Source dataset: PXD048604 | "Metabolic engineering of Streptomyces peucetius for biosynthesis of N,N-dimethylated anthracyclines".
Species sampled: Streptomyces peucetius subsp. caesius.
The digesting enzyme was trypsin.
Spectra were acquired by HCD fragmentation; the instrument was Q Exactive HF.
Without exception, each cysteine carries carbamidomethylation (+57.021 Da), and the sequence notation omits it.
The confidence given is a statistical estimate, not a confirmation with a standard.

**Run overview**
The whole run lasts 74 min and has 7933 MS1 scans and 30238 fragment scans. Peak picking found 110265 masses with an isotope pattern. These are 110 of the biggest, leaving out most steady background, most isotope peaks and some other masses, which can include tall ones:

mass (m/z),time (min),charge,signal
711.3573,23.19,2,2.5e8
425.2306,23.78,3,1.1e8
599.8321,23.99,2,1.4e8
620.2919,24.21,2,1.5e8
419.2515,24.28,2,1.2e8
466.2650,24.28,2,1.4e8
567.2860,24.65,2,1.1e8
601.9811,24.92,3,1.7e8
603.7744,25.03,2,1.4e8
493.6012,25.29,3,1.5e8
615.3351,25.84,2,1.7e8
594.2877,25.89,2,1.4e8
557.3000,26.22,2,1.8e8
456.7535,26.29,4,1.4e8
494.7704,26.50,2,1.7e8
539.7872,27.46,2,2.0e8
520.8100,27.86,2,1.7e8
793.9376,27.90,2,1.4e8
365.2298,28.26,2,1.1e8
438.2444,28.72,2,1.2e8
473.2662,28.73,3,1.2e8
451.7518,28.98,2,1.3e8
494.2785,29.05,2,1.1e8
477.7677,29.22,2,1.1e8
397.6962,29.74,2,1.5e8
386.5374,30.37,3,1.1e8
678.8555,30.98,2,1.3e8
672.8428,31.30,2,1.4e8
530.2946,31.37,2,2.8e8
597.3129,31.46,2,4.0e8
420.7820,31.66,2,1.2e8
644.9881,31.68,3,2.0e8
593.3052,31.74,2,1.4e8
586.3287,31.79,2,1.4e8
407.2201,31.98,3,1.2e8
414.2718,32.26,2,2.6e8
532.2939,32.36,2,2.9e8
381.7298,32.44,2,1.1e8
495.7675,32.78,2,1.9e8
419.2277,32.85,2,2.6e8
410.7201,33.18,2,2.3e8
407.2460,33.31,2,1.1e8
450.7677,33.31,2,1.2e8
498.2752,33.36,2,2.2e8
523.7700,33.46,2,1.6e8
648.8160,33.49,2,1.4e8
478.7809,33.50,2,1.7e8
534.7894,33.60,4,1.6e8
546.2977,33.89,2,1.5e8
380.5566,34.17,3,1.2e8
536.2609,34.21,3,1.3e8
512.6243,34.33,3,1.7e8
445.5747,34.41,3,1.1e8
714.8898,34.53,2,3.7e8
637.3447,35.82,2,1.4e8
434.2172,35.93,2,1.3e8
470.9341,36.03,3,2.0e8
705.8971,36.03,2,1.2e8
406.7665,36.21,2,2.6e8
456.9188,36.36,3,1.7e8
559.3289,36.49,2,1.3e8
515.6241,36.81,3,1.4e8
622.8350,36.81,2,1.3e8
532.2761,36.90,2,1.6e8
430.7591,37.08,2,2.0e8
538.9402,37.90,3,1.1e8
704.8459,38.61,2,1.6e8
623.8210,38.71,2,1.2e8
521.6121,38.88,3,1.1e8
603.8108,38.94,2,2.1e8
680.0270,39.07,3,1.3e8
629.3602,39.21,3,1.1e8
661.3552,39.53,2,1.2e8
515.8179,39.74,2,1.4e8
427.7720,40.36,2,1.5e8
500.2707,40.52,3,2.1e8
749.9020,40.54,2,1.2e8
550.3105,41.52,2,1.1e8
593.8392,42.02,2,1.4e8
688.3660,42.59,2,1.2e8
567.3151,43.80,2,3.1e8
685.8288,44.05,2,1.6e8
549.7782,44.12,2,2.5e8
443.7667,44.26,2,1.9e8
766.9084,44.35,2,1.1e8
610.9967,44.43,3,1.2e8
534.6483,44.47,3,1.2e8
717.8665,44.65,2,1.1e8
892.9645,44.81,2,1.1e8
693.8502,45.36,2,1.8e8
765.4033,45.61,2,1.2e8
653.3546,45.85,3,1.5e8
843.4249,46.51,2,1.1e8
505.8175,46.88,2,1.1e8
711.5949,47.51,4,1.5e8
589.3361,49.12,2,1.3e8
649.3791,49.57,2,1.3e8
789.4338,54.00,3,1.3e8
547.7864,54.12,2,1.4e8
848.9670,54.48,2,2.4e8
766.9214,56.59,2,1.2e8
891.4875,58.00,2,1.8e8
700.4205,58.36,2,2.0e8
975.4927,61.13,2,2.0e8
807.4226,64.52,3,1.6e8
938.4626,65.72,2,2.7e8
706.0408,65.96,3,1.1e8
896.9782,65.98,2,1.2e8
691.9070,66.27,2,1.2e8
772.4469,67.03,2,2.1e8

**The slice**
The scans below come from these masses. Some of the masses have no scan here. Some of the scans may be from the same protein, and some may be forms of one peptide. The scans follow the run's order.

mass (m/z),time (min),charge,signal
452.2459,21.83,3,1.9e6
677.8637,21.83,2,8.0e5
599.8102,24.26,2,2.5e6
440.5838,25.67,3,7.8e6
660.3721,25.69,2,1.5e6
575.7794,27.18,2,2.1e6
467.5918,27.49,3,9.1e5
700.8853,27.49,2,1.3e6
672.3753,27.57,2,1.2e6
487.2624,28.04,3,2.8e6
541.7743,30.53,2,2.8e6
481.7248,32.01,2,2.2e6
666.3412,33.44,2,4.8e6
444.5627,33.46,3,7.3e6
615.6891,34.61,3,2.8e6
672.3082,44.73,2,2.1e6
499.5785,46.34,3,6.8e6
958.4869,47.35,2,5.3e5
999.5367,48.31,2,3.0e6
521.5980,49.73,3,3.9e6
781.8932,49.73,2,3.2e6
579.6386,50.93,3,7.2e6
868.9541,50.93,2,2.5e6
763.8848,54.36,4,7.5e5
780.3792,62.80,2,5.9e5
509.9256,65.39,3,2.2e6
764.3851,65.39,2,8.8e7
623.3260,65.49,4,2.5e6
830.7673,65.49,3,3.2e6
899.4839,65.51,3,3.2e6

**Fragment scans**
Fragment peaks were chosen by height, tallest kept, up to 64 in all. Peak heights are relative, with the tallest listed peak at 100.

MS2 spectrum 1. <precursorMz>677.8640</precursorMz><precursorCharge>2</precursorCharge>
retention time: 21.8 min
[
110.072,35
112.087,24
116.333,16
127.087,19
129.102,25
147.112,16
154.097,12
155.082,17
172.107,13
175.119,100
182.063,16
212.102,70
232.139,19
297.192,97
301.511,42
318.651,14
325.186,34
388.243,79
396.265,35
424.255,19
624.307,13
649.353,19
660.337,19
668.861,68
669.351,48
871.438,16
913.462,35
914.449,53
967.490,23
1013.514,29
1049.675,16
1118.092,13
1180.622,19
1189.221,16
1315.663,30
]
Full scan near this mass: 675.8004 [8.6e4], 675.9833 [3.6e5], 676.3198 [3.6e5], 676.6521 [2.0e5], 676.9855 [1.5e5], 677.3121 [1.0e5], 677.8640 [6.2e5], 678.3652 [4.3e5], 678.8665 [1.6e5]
Sequence: GPGLVAQTQDGRR
Confidence in the match: 99%
Protein: DUF5336 domain-containing protein (OGH68_10200, A0ABY6I4C0)
Explained peaks:
m/z 112.087: imm. R-NH3
m/z 127.087: a2
m/z 155.082: b2
m/z 175.119: y1
m/z 212.102: b3
m/z 297.192: a4
m/z 325.186: b4
m/z 388.243: y3
m/z 424.255: b5
m/z 649.353: y12(2+)
m/z 668.861: parent-H2O(2+)
m/z 669.351: parent-NH3(2+)
m/z 913.462: y8-H2O
m/z 914.449: y8-NH3
m/z 967.490: b10
m/z 1013.514: y9-NH3
m/z 1180.622: b12

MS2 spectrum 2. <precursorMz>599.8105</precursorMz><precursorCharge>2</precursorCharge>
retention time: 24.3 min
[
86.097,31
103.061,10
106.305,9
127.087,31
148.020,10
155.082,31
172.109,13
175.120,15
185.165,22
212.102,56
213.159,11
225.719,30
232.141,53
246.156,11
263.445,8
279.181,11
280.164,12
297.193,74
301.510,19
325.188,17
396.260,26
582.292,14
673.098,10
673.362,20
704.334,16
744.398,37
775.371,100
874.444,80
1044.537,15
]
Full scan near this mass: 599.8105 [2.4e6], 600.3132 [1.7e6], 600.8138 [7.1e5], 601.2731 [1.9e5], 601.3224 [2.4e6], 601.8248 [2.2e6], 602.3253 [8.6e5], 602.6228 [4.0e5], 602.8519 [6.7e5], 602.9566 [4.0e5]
Relative to scan 1, the neutral mass is about 156.11 Da lighter. The peaks in common include that scan's b2, b3, b4 and y1. Shifted by that mass: that scan's y3 to 232.141 (y2 here).
Sequence: GPGLVAQTQDGR
Confidence in the match: 90%
Protein: DUF5336 domain-containing protein (OGH68_10200, A0ABY6I4C0)
Explained peaks:
m/z 86.097: imm. L/I
m/z 127.087: a2
m/z 155.082: b2
m/z 175.120: y1
m/z 185.165: int(LV-CO)
m/z 212.102: b3
m/z 213.159: int(LV)
m/z 232.141: y2
m/z 297.193: a4
m/z 325.188: b4
m/z 704.334: y6
m/z 775.371: y7
m/z 874.444: y8
m/z 1044.537: y10

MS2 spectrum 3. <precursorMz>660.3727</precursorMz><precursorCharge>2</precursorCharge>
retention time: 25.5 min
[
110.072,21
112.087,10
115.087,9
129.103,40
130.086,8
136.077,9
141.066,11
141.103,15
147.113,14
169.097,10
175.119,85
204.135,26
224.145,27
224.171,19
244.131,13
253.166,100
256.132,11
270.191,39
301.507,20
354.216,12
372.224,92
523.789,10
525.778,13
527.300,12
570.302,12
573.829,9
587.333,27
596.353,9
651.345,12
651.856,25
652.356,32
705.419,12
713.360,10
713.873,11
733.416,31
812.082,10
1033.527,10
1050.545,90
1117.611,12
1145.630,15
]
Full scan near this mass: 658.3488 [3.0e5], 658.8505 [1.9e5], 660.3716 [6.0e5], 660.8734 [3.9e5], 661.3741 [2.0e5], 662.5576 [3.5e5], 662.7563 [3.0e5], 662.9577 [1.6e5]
Sequence: IRPSAAHPPFAR
Confidence in the match: 90%
Explained peaks:
m/z 110.072: imm. H
m/z 112.087: imm. R-NH3
m/z 175.119: y1
m/z 253.166: b2-NH3
m/z 256.132: int(PSA)
m/z 270.191: b2
m/z 525.778: y10(2+)
m/z 570.302: y5-NH3
m/z 587.333: y5
m/z 596.353: b6
m/z 651.856: parent-NH3(2+)
m/z 652.356: parent-NH3(2+)+i
m/z 705.419: a7
m/z 733.416: b7
m/z 1033.527: y10-NH3
m/z 1050.545: y10
m/z 1145.630: b11

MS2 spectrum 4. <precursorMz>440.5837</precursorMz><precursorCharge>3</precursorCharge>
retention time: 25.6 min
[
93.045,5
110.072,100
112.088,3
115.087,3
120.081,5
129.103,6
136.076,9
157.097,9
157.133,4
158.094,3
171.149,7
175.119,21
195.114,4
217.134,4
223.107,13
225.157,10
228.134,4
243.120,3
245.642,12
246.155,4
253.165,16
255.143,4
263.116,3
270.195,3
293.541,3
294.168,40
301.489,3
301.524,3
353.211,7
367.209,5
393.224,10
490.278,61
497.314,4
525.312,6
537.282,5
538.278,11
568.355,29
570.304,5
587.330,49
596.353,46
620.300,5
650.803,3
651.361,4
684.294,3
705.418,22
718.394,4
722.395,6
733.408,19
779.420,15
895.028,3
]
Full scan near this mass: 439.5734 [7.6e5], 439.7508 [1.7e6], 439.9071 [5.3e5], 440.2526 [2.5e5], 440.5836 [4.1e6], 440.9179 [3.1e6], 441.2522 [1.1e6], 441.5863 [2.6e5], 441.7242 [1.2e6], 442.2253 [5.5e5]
The same neutral mass as scan 3, in a different charge state and at about the same time. Shared peaks include that scan's b2, b6, b7, y1 and y5.
Sequence: IRPSAAHPPFAR
Confidence in the match: 99%
Explained peaks:
m/z 110.072: imm. H
m/z 112.088: imm. R-NH3
m/z 120.081: imm. F
m/z 158.094: y1-NH3
m/z 175.119: y1
m/z 195.114: int(PP)
m/z 245.642: y4(2+)
m/z 246.155: y2
m/z 253.165: b2-NH3
m/z 270.195: b2
m/z 294.168: y5(2+)
m/z 367.209: b7(2+)
m/z 393.224: y3
m/z 490.278: y4
m/z 525.312: b5
m/z 568.355: a6
m/z 570.304: y5-NH3
m/z 587.330: y5
m/z 596.353: b6
m/z 705.418: a7
m/z 733.408: b7

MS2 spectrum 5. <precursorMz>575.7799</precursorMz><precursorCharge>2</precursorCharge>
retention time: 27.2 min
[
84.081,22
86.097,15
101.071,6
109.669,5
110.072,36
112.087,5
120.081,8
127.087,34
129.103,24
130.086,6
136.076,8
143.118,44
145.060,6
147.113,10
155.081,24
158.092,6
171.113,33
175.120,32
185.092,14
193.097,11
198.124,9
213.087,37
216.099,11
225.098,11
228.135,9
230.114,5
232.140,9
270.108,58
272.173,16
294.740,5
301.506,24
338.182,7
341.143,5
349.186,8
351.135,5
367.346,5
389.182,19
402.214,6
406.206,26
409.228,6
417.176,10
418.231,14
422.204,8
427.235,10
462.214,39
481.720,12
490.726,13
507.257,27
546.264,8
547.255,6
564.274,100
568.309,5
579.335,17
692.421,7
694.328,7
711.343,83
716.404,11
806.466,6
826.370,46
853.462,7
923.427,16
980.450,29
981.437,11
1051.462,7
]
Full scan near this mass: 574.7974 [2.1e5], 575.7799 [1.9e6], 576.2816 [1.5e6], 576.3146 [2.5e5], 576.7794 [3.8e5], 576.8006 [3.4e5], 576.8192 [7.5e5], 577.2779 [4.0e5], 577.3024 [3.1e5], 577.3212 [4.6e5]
Sequence: VAGPDFGTGSSR
Confidence in the match: 99%
Protein: 3-isopropylmalate dehydratase small subunit (leuD, A0ABY6IFC1)
Explained peaks:
m/z 112.087: imm. R-NH3
m/z 120.081: imm. F
m/z 127.087: int(GP-CO)
m/z 143.118: a2
m/z 145.060: int(GS)
m/z 155.081: int(GP)
m/z 158.092: y1-NH3
m/z 171.113: b2
m/z 175.120: y1
m/z 185.092: int(PD-CO)
m/z 213.087: int(PD)
m/z 216.099: int(GTG)
m/z 228.135: b3
m/z 270.108: int(GPD)
m/z 349.186: y3
m/z 389.182: y4-NH3
m/z 406.206: y4
m/z 417.176: int(GPDF)
m/z 422.204: b5-H2O
m/z 462.214: y9(2+)
m/z 481.720: y10-H2O(2+)
m/z 490.726: y10(2+)
m/z 507.257: y5
m/z 546.264: y6-H2O
m/z 547.255: y6-NH3
m/z 564.274: y6
m/z 711.343: y7
m/z 826.370: y8
m/z 923.427: y9
m/z 980.450: y10

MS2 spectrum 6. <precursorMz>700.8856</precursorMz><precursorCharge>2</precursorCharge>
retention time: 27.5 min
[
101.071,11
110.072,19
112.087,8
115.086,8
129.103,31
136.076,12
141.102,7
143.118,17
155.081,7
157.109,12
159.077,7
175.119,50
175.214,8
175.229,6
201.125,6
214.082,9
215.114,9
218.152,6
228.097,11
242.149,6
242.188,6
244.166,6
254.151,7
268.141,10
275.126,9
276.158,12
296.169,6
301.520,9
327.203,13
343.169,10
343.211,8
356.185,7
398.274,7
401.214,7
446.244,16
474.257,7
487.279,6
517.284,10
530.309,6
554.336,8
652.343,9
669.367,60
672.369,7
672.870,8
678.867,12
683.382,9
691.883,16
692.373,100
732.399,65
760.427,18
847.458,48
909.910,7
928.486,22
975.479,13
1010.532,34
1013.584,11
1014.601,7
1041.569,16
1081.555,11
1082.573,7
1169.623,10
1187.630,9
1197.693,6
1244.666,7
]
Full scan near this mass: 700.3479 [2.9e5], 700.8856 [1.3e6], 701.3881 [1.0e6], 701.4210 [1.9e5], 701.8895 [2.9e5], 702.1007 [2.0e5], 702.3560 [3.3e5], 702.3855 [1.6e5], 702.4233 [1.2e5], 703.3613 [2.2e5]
Sequence: RGVLQDTTGIQRG
Confidence in the match: 99%
Protein: DUF5336 domain-containing protein (OGH68_10200, A0ABY6I4C0)
Explained peaks:
m/z 101.071: imm. Q
m/z 112.087: imm. R-NH3
m/z 215.114: y2-NH3
m/z 296.169: b3-NH3
m/z 343.169: y3-NH3
m/z 530.309: y5
m/z 554.336: b5
m/z 652.343: b6-NH3
m/z 669.367: b6
m/z 691.883: parent-H2O(2+)
m/z 692.373: parent-NH3(2+)
m/z 732.399: y7
m/z 928.486: b9
m/z 975.479: y9
m/z 1041.569: b10
m/z 1169.623: b11
m/z 1187.630: y11
m/z 1244.666: y12

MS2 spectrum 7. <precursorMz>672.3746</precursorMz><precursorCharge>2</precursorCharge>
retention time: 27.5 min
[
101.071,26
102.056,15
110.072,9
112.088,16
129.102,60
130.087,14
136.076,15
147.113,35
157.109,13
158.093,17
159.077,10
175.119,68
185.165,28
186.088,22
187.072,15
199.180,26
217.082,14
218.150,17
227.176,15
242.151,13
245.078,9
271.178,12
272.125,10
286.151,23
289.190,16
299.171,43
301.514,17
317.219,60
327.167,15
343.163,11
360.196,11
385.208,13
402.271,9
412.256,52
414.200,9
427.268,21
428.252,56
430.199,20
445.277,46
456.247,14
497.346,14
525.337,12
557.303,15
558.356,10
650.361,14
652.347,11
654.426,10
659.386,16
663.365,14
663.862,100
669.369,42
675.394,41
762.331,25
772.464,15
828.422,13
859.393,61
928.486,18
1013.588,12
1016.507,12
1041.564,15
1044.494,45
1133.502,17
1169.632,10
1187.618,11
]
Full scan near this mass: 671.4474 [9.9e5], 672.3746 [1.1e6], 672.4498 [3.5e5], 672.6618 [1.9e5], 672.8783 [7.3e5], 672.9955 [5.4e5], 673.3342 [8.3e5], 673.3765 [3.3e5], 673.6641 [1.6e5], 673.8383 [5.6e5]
Compared with scan 6, this peptide measures about 57.02 Da lighter. Recurring here: that scan's b6, b9, b10 and b11.
Sequence: RGVLQDTTGIQR
Confidence in the match: 90%
Protein: DUF5336 domain-containing protein (OGH68_10200, A0ABY6I4C0)
Explained peaks:
m/z 101.071: imm. Q
m/z 112.088: imm. R-NH3
m/z 157.109: y1-H2O
m/z 158.093: y1-NH3
m/z 175.119: y1
m/z 286.151: y2-NH3
m/z 299.171: int(GIQ)
m/z 456.247: int(VLQD)
m/z 557.303: y5-NH3
m/z 652.347: b6-NH3
m/z 663.365: parent-H2O(2+)
m/z 663.862: parent-NH3(2+)
m/z 669.369: b6
m/z 928.486: b9
m/z 1041.564: b10
m/z 1169.632: b11

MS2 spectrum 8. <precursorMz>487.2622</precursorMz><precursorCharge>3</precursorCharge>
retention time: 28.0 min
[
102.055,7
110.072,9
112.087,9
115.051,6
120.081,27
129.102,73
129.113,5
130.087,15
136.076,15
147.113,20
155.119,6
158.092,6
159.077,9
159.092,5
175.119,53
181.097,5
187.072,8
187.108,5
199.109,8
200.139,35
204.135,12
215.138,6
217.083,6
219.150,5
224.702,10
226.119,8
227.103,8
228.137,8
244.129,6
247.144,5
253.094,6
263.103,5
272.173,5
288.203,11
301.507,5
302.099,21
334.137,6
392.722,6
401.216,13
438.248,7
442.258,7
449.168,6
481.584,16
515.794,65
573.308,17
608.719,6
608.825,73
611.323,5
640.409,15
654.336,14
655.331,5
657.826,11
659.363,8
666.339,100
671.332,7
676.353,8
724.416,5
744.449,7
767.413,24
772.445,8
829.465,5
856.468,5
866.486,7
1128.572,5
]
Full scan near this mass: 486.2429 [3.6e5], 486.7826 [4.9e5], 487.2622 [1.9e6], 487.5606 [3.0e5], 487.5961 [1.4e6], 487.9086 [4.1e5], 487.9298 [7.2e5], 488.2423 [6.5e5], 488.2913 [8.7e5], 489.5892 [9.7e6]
Sequence: KDADFVLNRPER
Confidence in the match: 99%
Protein: 3-isopropylmalate dehydratase small subunit (leuD, A0ABY6IFC1)
Explained peaks:
m/z 102.055: imm. E
m/z 112.087: imm. R-NH3
m/z 120.081: imm. F
m/z 129.113: imm. R
m/z 158.092: y1-NH3
m/z 159.077: int(DA-CO)
m/z 175.119: y1
m/z 187.072: int(DA)
m/z 219.150: int(FV-CO)
m/z 226.119: b2-H2O
m/z 227.103: b2-NH3
m/z 244.129: b2
m/z 247.144: int(FV)
m/z 263.103: int(DF)
m/z 302.099: int(DAD)
m/z 334.137: int(ADF)
m/z 392.722: y6(2+)
m/z 401.216: y3
m/z 442.258: y7(2+)
m/z 449.168: int(DADF)
m/z 481.584: parent-NH3(3+)
m/z 515.794: y8(2+)
m/z 573.308: y9(2+)
m/z 608.825: y10(2+)
m/z 654.336: y5-NH3
m/z 657.826: y11-NH3(2+)
m/z 666.339: y11(2+)
m/z 767.413: y6-NH3
m/z 866.486: y7-NH3
m/z 1128.572: y9-NH3

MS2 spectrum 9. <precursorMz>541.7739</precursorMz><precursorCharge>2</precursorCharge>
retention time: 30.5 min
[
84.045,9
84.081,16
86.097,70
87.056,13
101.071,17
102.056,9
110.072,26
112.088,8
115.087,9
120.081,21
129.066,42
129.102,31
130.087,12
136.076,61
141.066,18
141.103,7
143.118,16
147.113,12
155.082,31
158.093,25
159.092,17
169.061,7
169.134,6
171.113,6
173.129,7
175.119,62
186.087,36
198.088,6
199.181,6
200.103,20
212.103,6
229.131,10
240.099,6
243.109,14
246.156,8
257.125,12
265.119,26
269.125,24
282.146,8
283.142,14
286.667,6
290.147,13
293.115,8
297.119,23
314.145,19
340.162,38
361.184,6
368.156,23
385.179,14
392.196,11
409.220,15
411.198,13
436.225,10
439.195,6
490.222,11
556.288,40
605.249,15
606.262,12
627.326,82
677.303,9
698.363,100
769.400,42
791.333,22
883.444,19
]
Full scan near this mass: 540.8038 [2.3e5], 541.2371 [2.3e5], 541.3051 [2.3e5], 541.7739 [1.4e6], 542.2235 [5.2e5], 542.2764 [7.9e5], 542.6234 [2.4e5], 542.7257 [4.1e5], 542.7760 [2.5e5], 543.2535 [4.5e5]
Sequence: AGANAAAFYAR
Confidence in the match: 99%
Protein: Acyl-CoA dehydrogenase family protein (OGH68_26905, A0ABY6ICJ5)
Explained peaks:
m/z 87.056: imm. N
m/z 101.071: a2
m/z 112.088: imm. R-NH3
m/z 120.081: imm. F
m/z 129.066: b2
m/z 136.076: imm. Y
m/z 158.093: y1-NH3
m/z 175.119: y1
m/z 186.087: int(AN)
m/z 200.103: b3
m/z 229.131: y2-NH3
m/z 243.109: int(GAN)
m/z 246.156: y2
m/z 257.125: int(ANA)
m/z 297.119: b4-NH3
m/z 314.145: b4
m/z 368.156: b5-NH3
m/z 392.196: y3-NH3
m/z 409.220: y3
m/z 439.195: b6-NH3
m/z 556.288: y4
m/z 627.326: y5
m/z 698.363: y6
m/z 769.400: y7
m/z 883.444: y8

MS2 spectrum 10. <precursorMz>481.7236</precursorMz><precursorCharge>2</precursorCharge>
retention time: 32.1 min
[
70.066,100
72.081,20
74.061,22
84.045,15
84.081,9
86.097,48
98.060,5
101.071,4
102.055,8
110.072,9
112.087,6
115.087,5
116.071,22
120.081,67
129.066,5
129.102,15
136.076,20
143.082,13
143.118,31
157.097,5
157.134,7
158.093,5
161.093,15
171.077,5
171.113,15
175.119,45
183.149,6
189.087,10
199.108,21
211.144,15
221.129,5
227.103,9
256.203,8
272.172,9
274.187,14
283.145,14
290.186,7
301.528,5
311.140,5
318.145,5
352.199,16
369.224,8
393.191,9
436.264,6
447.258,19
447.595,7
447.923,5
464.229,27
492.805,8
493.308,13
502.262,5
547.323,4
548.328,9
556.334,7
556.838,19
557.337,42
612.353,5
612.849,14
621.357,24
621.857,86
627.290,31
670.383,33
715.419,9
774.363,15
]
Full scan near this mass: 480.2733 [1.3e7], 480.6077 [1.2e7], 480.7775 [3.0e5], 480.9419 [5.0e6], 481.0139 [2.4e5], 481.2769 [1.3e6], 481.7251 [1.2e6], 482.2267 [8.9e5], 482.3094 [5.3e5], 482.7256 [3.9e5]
Sequence: STFYAMSR
Confidence in the match: 99%
Protein: Acyl-CoA dehydrogenase family protein (OGH68_26905, A0ABY6ICJ5)
Explained peaks:
m/z 74.061: imm. T
m/z 112.087: imm. R-NH3
m/z 120.081: imm. F
m/z 136.076: imm. Y
m/z 158.093: y1-NH3
m/z 161.093: a2
m/z 171.077: b2-H2O
m/z 175.119: y1
m/z 189.087: b2
m/z 318.145: b3-H2O
m/z 393.191: y3
m/z 464.229: y4
m/z 627.290: y5
m/z 774.363: y6

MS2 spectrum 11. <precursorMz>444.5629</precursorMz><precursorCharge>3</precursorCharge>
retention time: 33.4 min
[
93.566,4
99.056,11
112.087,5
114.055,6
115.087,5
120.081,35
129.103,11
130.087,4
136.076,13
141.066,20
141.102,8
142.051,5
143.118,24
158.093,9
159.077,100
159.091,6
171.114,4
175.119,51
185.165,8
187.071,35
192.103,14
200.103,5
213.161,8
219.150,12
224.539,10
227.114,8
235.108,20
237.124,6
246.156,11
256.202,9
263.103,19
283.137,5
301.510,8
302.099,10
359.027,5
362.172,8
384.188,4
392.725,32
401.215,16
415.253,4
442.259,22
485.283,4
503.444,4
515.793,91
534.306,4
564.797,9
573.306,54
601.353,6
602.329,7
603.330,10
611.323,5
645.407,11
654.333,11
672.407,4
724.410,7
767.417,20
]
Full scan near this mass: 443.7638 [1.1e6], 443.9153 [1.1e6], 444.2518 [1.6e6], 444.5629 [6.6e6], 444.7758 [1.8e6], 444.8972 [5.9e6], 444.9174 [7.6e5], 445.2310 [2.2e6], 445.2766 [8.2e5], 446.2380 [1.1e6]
Relative to scan 8, the neutral mass is about 128.10 Da lighter. The peaks in common include scan 8's y1, y3, y6(2+), y7(2+), y8(2+) and y9(2+).
Sequence: DADFVLNRPER
Confidence in the match: 99%
Protein: 3-isopropylmalate dehydratase small subunit (leuD, A0ABY6IFC1)
Explained peaks:
m/z 112.087: imm. R-NH3
m/z 120.081: imm. F
m/z 158.093: y1-NH3
m/z 159.077: a2
m/z 175.119: y1
m/z 185.165: int(VL-CO)
m/z 187.071: b2
m/z 213.161: int(VL)
m/z 235.108: int(DF-CO)
m/z 263.103: int(DF)
m/z 302.099: b3
m/z 362.172: int(DFV)
m/z 384.188: y3-NH3
m/z 392.725: y6(2+)
m/z 401.215: y3
m/z 442.259: y7(2+)
m/z 515.793: y8(2+)
m/z 564.797: y9-NH3(2+)
m/z 573.306: y9(2+)
m/z 654.333: y5-NH3
m/z 767.417: y6-NH3

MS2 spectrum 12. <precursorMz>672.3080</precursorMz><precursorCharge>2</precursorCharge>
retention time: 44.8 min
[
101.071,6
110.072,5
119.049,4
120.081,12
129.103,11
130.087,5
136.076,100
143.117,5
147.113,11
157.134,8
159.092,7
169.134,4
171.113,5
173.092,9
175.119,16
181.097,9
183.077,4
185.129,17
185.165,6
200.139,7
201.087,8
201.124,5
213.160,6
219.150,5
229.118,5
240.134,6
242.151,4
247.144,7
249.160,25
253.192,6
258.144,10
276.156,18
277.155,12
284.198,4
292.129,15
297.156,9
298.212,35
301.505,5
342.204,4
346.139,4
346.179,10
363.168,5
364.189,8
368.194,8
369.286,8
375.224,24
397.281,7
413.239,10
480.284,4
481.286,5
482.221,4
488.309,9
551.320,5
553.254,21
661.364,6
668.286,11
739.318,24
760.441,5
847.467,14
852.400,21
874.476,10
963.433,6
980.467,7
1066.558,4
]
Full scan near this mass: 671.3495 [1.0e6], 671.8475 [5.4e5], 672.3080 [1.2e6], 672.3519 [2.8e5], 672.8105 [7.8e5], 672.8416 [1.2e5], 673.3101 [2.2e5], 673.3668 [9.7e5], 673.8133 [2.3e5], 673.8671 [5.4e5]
Sequence: EAYQLADAFCR
Confidence in the match: 99%
Protein: Acyl-CoA dehydrogenase family protein (OGH68_26905, A0ABY6ICJ5)
Explained peaks:
m/z 101.071: imm. Q
m/z 120.081: imm. F
m/z 136.076: imm. Y
m/z 173.092: a2
m/z 175.119: y1
m/z 183.077: b2-H2O
m/z 201.087: b2
m/z 346.139: b3-H2O
m/z 363.168: int(AYQ)
m/z 482.221: y3
m/z 553.254: y4
m/z 668.286: y5
m/z 739.318: y6
m/z 852.400: y7
m/z 963.433: y8-NH3
m/z 980.467: y8
Likely also present: YLSMPAQAIGYK, 2+, precursor 671.35. Ions: y1 147.113, b2 277.155, b3 364.189, y4 480.284, y5 551.320, y8 847.467

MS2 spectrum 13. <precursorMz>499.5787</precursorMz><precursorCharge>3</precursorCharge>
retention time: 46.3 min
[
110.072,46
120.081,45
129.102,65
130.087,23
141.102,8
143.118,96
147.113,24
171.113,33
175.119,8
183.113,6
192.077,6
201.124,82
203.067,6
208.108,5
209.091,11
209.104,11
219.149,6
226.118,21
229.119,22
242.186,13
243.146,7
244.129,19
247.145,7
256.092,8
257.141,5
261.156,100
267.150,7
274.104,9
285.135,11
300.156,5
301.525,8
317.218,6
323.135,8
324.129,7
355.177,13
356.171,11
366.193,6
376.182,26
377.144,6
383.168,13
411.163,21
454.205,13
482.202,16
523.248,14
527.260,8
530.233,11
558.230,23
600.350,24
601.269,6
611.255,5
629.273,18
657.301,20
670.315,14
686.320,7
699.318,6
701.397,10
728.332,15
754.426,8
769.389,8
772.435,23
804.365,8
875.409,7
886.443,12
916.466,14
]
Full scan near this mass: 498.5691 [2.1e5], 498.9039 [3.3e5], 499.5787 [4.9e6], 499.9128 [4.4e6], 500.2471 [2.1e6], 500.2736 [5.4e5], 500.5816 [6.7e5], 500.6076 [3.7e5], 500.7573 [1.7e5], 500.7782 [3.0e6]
Sequence: not identified

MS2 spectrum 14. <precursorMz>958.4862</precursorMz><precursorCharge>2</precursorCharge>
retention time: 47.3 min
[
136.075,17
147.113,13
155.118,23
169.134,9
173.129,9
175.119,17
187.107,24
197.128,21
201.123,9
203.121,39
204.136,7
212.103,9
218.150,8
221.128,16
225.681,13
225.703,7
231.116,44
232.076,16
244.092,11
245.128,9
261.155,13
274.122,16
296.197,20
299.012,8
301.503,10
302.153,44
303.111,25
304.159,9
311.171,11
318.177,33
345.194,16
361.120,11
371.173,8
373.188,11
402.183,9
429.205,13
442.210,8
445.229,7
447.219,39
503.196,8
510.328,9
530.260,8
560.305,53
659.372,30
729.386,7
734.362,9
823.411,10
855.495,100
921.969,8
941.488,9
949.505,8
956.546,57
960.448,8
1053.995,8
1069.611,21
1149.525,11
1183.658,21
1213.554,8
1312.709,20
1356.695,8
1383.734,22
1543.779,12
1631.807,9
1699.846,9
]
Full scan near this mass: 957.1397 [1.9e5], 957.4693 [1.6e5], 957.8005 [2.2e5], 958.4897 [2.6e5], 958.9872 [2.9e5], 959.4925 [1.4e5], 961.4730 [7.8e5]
Sequence: VMAACAENLTPVVIEGGGK
Confidence in the match: 99%
Explained peaks:
m/z 147.113: y1
m/z 169.134: int(PV-CO)
m/z 187.107: y2-NH3
m/z 197.128: int(PV)
m/z 203.121: a2
m/z 204.136: y2
m/z 231.116: b2
m/z 232.076: int(AC)
m/z 244.092: int(EN)
m/z 261.155: y3
m/z 274.122: int(MAA)
m/z 296.197: int(PVV)
m/z 302.153: b3
m/z 303.111: int(AAC)
m/z 318.177: y4
m/z 345.194: a4
m/z 361.120: int(CAE)
m/z 373.188: b4
m/z 429.205: y5-H2O
m/z 447.219: y5
m/z 560.305: y6
m/z 659.372: y7
m/z 855.495: y9
m/z 956.546: y10
m/z 1069.611: y11
m/z 1183.658: y12
m/z 1312.709: y13
m/z 1383.734: y14
m/z 1543.779: y15

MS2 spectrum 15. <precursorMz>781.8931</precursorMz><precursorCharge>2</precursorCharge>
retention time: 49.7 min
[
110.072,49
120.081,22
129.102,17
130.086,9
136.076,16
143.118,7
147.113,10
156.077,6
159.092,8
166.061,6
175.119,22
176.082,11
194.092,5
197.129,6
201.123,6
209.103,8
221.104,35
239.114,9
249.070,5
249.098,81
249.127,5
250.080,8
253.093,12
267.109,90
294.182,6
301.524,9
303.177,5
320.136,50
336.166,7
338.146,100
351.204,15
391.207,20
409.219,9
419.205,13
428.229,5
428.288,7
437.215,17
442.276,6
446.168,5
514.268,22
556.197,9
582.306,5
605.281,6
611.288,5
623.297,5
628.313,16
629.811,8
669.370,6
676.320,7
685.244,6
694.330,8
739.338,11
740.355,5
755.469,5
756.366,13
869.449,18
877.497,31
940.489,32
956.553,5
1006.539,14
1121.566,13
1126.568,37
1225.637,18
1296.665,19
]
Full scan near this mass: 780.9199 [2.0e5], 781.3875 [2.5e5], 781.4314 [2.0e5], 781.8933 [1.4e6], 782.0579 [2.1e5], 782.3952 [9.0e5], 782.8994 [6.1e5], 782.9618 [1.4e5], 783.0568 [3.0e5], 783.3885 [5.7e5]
Sequence: EHAVWALQNYGFK
Confidence in the match: 99%
Protein: 3-isopropylmalate dehydratase small subunit (leuD, A0ABY6IFC1)
Explained peaks:
m/z 110.072: imm. H
m/z 120.081: imm. F
m/z 129.102: y1-H2O
m/z 130.086: y1-NH3
m/z 136.076: imm. Y
m/z 147.113: y1
m/z 159.092: imm. W
m/z 209.103: int(HA)
m/z 239.114: a2
m/z 249.098: b2-H2O
m/z 267.109: b2
m/z 294.182: y2
m/z 320.136: b3-H2O
m/z 338.146: b3
m/z 351.204: y3
m/z 409.219: a4
m/z 419.205: b4-H2O
m/z 428.229: int(AVWA)
m/z 437.215: b4
m/z 514.268: y4
m/z 605.281: b5-H2O
m/z 611.288: y5-NH3
m/z 623.297: b5
m/z 628.313: y5
m/z 676.320: b6-H2O
m/z 694.330: b6
m/z 739.338: y6-NH3
m/z 756.366: y6
m/z 869.449: y7
m/z 940.489: y8
m/z 1126.568: y9
m/z 1225.637: y10
m/z 1296.665: y11

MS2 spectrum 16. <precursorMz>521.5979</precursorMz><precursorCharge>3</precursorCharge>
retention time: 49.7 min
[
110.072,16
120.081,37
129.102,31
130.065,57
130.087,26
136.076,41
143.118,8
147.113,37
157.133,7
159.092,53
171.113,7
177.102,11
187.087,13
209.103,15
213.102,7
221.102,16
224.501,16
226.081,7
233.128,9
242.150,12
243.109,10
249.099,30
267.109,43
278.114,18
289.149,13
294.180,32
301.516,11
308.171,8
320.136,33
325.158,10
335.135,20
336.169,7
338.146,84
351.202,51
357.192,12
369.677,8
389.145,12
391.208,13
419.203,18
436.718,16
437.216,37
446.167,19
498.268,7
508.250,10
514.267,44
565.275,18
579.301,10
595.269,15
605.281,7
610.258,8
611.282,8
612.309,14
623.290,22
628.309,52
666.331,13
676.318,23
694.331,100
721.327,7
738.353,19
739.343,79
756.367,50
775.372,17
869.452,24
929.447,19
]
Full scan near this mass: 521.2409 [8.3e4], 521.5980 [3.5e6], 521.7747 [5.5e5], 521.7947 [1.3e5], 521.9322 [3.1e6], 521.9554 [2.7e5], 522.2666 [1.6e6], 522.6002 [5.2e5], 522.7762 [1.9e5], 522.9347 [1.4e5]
Same neutral mass as scan 15, at another charge and at about the same time. Shared peaks include scan 15's b6, y1, y2, y3, y4, y5, y6 and y7.
Sequence: EHAVWALQNYGFK
Confidence in the match: 99%
Protein: 3-isopropylmalate dehydratase small subunit (leuD, A0ABY6IFC1)
Explained peaks:
m/z 110.072: imm. H
m/z 120.081: imm. F
m/z 129.102: y1-H2O
m/z 130.087: y1-NH3
m/z 136.076: imm. Y
m/z 143.118: int(AV-CO)
m/z 147.113: y1
m/z 159.092: imm. W
m/z 171.113: int(AV)
m/z 209.103: int(HA)
m/z 242.150: int(LQ)
m/z 243.109: int(QN)
m/z 249.099: b2-H2O
m/z 267.109: b2
m/z 278.114: int(NY)
m/z 294.180: y2
m/z 308.171: int(HAV)
m/z 320.136: b3-H2O
m/z 335.135: int(NYG)
m/z 338.146: b3
m/z 351.202: y3
m/z 357.192: int(AVW)
m/z 419.203: b4-H2O
m/z 437.216: b4
m/z 514.267: y4
m/z 605.281: b5-H2O
m/z 611.282: y5-NH3
m/z 623.290: b5
m/z 628.309: y5
m/z 666.331: a6
m/z 676.318: b6-H2O
m/z 694.331: b6
m/z 739.343: y6-NH3
m/z 756.367: y6
m/z 869.452: y7

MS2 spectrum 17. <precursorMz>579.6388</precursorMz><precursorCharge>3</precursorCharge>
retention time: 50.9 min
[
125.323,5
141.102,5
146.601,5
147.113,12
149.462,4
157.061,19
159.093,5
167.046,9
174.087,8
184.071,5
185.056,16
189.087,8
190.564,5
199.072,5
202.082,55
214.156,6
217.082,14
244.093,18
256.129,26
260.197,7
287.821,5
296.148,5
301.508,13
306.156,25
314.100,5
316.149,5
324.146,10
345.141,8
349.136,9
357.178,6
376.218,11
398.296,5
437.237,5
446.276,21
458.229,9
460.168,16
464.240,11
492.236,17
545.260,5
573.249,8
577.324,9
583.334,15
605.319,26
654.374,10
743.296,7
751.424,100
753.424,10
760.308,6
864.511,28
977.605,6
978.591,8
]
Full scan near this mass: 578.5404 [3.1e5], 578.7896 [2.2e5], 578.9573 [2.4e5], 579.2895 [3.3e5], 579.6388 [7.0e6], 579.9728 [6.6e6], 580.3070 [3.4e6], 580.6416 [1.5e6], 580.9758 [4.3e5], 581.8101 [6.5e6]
Sequence: SNVDTDQIIPAHWLK
Confidence in the match: 99%
Protein: 3-isopropylmalate dehydratase small subunit (leuD, A0ABY6IFC1)
Explained peaks:
m/z 147.113: y1
m/z 159.093: imm. W
m/z 174.087: a2
m/z 184.071: b2-H2O
m/z 185.056: b2-NH3
m/z 189.087: int(DT-CO)
m/z 199.072: int(DT-H2O)
m/z 202.082: b2
m/z 217.082: int(DT)
m/z 244.093: int(DQ)
m/z 260.197: y2
m/z 306.156: int(PAH)
m/z 316.149: int(VDT)
m/z 324.146: int(HW)
m/z 345.141: int(TDQ)
m/z 357.178: int(DQI)
m/z 376.218: y6(2+)
m/z 446.276: y3
m/z 460.168: int(DTDQ)
m/z 492.236: int(PAHW)
m/z 583.334: y4
m/z 605.319: int(PAHWL)
m/z 654.374: y5
m/z 751.424: y6
m/z 760.308: b7
m/z 864.511: y7
m/z 977.605: y8

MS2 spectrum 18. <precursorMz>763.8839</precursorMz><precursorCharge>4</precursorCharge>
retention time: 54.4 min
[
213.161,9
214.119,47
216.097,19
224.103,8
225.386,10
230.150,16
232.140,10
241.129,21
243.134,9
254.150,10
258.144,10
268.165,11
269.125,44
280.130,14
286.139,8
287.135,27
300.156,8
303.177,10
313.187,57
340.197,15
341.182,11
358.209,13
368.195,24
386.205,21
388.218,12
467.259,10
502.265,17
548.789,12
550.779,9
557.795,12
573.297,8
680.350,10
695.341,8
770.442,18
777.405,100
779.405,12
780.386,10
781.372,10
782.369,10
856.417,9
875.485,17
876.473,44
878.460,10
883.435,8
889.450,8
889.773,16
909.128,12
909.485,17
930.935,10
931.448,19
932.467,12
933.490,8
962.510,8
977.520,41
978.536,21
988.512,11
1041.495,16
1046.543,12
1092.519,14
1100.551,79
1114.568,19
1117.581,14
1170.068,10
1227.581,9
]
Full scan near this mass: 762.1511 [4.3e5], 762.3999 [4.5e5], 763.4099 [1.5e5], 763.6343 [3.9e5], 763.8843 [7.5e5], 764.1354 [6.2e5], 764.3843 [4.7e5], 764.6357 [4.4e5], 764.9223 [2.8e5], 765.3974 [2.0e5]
Sequence: GGTAVVLDGVTPPRDDAGCVHTVPWFTAR as its M+1 isotope
Confidence in the match: 90%
Explained peaks:
m/z 216.097: b3
m/z 258.144: int(GVT)
m/z 269.125: b4-H2O
m/z 286.139: int(LDG)
m/z 287.135: b4
m/z 358.209: a5
m/z 368.195: b5-H2O
m/z 386.205: b5
m/z 467.259: b6-H2O
m/z 548.789: y9-H2O(2+)
m/z 557.795: y9(2+)
m/z 680.350: y5
m/z 777.405: y6
m/z 780.386: y21(3+)
m/z 856.417: y23(3+)
m/z 876.473: y7
m/z 889.450: y24(3+)
m/z 977.520: y8
m/z 1041.495: y18(2+)
m/z 1114.568: y9
m/z 1170.068: y21(2+)
m/z 1227.581: y22(2+)

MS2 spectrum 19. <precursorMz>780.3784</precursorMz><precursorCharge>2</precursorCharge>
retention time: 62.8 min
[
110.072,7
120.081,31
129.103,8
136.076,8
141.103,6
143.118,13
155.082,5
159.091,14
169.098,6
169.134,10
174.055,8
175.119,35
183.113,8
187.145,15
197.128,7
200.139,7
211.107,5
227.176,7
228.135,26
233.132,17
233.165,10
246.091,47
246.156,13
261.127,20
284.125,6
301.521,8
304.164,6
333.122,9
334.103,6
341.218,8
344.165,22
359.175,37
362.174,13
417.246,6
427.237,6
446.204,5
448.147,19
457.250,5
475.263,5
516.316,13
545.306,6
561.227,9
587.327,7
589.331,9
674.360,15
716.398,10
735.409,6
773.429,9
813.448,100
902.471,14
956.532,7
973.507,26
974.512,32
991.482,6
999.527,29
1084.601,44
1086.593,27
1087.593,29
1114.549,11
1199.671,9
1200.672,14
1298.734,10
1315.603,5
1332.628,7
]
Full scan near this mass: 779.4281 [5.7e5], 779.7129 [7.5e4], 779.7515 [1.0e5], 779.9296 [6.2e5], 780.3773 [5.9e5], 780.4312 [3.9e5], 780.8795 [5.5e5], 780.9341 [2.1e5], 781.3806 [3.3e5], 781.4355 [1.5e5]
Sequence: INW[Dioxidation]DWPAEVLER
Confidence in the match: 90%
Explained peaks:
m/z 159.091: imm. W
m/z 175.119: y1
m/z 200.139: a2
m/z 211.107: b2-NH3
m/z 228.135: b2
m/z 304.164: y2
m/z 417.246: y3
m/z 446.204: b3
m/z 448.147: int(NW[Dioxidation]D)
m/z 516.316: y4
m/z 561.227: b4
m/z 716.398: y6
m/z 813.448: y7
m/z 999.527: y8
m/z 1114.549: y9
m/z 1315.603: y10-NH3
m/z 1332.628: y10

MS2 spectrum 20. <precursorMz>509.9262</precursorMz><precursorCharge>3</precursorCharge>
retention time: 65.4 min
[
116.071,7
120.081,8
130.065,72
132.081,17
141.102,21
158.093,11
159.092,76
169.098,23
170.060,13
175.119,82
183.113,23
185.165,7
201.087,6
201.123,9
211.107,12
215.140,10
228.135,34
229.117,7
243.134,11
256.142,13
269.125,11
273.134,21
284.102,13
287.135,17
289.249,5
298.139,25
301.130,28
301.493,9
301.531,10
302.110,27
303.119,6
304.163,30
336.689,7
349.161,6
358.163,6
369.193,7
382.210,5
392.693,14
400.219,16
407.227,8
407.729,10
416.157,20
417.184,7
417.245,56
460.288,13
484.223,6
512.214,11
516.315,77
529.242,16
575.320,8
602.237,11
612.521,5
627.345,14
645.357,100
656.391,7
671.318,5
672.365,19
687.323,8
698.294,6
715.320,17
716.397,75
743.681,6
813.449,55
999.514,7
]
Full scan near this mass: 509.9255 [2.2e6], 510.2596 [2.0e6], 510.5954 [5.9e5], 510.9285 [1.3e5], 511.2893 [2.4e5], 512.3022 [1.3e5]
Relative to scan 19, the neutral mass is about 31.99 Da lighter. Shared peaks include scan 19's b2, y1, y2, y3, y4, y6 and y7. Moved by the same mass: scan 19's b4 to 529.242.
Sequence: INWDWPAEVLER
Confidence in the match: 99%
Explained peaks:
m/z 141.102: int(PA-CO)
m/z 158.093: y1-NH3
m/z 159.092: imm. W
m/z 169.098: int(PA)
m/z 175.119: y1
m/z 201.087: int(AE)
m/z 201.123: int(EV-CO)
m/z 211.107: b2-NH3
m/z 215.140: int(LE-CO)
m/z 228.135: b2
m/z 229.117: int(EV)
m/z 243.134: int(LE)
m/z 273.134: int(NW-CO)
m/z 287.135: y2-NH3
m/z 298.139: int(PAE)
m/z 301.130: int(NW)
m/z 304.163: y2
m/z 400.219: y3-NH3
m/z 407.227: y7(2+)
m/z 416.157: int(NWD)
m/z 417.245: y3
m/z 484.223: int(WPAE)
m/z 512.214: b4-NH3
m/z 516.315: y4
m/z 529.242: b4
m/z 602.237: int(NWDW)
m/z 627.345: y5-H2O
m/z 645.357: y5
m/z 687.323: a5
m/z 698.294: b5-NH3
m/z 715.320: b5
m/z 716.397: y6
m/z 813.449: y7

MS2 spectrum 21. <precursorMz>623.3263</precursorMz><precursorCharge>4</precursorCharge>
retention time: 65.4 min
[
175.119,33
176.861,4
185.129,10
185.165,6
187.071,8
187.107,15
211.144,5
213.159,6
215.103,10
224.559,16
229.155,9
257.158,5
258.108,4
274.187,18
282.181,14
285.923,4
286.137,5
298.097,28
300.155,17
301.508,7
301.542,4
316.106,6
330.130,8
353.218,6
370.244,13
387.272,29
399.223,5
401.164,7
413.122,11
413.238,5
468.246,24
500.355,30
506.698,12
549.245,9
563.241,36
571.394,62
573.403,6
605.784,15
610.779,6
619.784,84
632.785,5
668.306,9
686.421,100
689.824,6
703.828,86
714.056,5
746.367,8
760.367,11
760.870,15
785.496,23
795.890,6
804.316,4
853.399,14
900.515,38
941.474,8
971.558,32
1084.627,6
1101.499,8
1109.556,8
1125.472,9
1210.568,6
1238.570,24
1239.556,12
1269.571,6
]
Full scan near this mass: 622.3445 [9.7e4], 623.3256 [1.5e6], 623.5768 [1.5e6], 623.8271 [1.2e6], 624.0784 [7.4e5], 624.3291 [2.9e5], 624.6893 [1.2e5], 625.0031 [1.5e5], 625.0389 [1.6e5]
Sequence: HCN[Deamidated]GADRAELIPAIADVDAILVR
Confidence in the match: 95%
Explained peaks:
m/z 175.119: y1
m/z 185.129: int(AI)
m/z 185.165: int(LV-CO)
m/z 187.071: int(AD)
m/z 187.107: int(DV-CO)
m/z 211.144: int(IP)
m/z 213.159: int(LV)
m/z 215.103: int(DV)
m/z 257.158: y2-NH3
m/z 274.187: y2
m/z 282.181: int(IPA)
m/z 286.137: int(ADV)
m/z 298.097: b2
m/z 300.155: int(IAD)
m/z 330.130: int(DVD)
m/z 353.218: int(PAIA)
m/z 370.244: y3-NH3
m/z 387.272: y3
m/z 399.223: int(IADV)
m/z 401.164: int(ADVD)
m/z 413.122: b3
m/z 413.238: int(DAIL)
m/z 468.246: int(PAIAD)
m/z 500.355: y4
m/z 506.698: b9(2+)
m/z 563.241: b10(2+)
m/z 571.394: y5
m/z 610.779: b11-H2O(2+)
m/z 619.784: b11(2+)
m/z 668.306: b12(2+)
m/z 686.421: y6
m/z 703.828: b13(2+)
m/z 760.367: b14(2+)
m/z 760.870: b14(2+)+i
m/z 785.496: y7
m/z 795.890: b15(2+)
m/z 853.399: b16(2+)
m/z 900.515: y8
m/z 971.558: y9
m/z 1084.627: y10
m/z 1125.472: b10
m/z 1210.568: a11
m/z 1238.570: b11

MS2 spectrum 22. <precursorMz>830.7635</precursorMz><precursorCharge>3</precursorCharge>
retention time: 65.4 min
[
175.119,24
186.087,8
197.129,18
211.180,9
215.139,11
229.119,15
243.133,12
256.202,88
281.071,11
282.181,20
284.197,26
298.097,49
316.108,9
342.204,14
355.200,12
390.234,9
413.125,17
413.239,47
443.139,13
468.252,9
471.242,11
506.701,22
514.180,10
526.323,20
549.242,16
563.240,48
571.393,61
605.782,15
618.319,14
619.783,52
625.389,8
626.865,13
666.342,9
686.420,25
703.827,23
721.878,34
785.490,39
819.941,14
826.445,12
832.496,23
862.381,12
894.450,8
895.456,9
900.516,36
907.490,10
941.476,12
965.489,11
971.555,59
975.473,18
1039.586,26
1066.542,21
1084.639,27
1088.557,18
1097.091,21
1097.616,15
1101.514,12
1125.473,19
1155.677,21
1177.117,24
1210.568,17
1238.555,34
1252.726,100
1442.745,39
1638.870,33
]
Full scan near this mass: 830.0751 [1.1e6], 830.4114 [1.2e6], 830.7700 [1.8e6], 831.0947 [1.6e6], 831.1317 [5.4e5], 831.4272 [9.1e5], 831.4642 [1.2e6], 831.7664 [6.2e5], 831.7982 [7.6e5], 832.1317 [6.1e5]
The same neutral mass as scan 21, in a different charge state and at about the same time. Shared peaks include scan 21's b13(2+), y1, y5, y6, y7, y8, y9 and y10.
Sequence: HCN[Deamidated]GADRAELIPAIADVDAILVR
Confidence in the match: 99%
Explained peaks:
m/z 175.119: y1
m/z 215.139: int(EL-CO)
m/z 243.133: int(EL)
m/z 282.181: int(IPA)
m/z 298.097: b2
m/z 413.125: b3
m/z 413.239: int(DAIL)
m/z 506.701: b9(2+)
m/z 563.240: b10(2+)
m/z 571.393: y5
m/z 619.783: b11(2+)
m/z 626.865: y12(2+)
m/z 686.420: y6
m/z 703.827: b13(2+)
m/z 785.490: y7
m/z 900.516: y8
m/z 971.555: y9
m/z 1039.586: y20(2+)
m/z 1084.639: y10
m/z 1097.091: y21(2+)
m/z 1125.473: b10
m/z 1155.677: y11
m/z 1177.117: y22(2+)
m/z 1210.568: a11
m/z 1238.555: b11
m/z 1252.726: y12

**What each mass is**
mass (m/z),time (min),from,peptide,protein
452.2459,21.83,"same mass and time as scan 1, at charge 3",GPGLVAQTQDGRR,DUF5336 domain-containing protein (A0ABY6I4C0)
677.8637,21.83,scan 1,GPGLVAQTQDGRR,DUF5336 domain-containing protein (A0ABY6I4C0)
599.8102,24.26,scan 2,GPGLVAQTQDGR,DUF5336 domain-containing protein (A0ABY6I4C0)
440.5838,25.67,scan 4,IRPSAAHPPFAR,-
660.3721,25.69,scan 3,IRPSAAHPPFAR,-
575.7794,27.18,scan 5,VAGPDFGTGSSR,leuD
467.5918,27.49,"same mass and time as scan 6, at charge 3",RGVLQDTTGIQRG,DUF5336 domain-containing protein (A0ABY6I4C0)
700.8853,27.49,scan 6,RGVLQDTTGIQRG,DUF5336 domain-containing protein (A0ABY6I4C0)
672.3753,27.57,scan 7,RGVLQDTTGIQR,DUF5336 domain-containing protein (A0ABY6I4C0)
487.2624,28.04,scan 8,KDADFVLNRPER,leuD
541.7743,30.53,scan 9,AGANAAAFYAR,Acyl-CoA dehydrogenase family protein (A0ABY6ICJ5)
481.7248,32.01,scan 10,STFYAMSR,Acyl-CoA dehydrogenase family protein (A0ABY6ICJ5)
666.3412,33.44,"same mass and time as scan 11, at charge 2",DADFVLNRPER,leuD
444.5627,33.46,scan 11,DADFVLNRPER,leuD
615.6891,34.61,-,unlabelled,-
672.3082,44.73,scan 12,EAYQLADAFCR,Acyl-CoA dehydrogenase family protein (A0ABY6ICJ5)
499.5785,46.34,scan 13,unlabelled,-
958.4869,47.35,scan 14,VMAACAENLTPVVIEGGGK,-
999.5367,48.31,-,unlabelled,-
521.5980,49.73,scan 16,EHAVWALQNYGFK,leuD
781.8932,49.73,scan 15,EHAVWALQNYGFK,leuD
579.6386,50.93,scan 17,SNVDTDQIIPAHWLK,leuD
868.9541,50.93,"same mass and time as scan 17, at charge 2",SNVDTDQIIPAHWLK,leuD
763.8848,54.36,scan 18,GGTAVVLDGVTPPRDDAGCVHTVPWFTAR as its M+1 isotope,-
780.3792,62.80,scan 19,INW[Dioxidation]DWPAEVLER,-
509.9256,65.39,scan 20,INWDWPAEVLER,-
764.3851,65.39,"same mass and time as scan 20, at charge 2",INWDWPAEVLER,-
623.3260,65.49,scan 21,HCN[Deamidated]GADRAELIPAIADVDAILVR,-
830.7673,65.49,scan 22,HCN[Deamidated]GADRAELIPAIADVDAILVR,-
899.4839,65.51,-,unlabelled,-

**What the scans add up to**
- Scans 1, 2, 6 and 7: 4 peptides of DUF5336 domain-containing protein (OGH68_10200, A0ABY6I4C0). These scans cover residues 255-279 of its 279 residues.
- Scans 5, 8, 11, 15, 16 and 17: 5 peptides of 3-isopropylmalate dehydratase small subunit (leuD, A0ABY6IFC1). These scans cover residues 17-31, 48-59 and 66-90 of its 197 residues.
- Scans 9, 10 and 12: 3 peptides of Acyl-CoA dehydrogenase family protein (OGH68_26905, A0ABY6ICJ5). These scans cover residues 469-479, 523-530 and 574-584 of its 652 residues.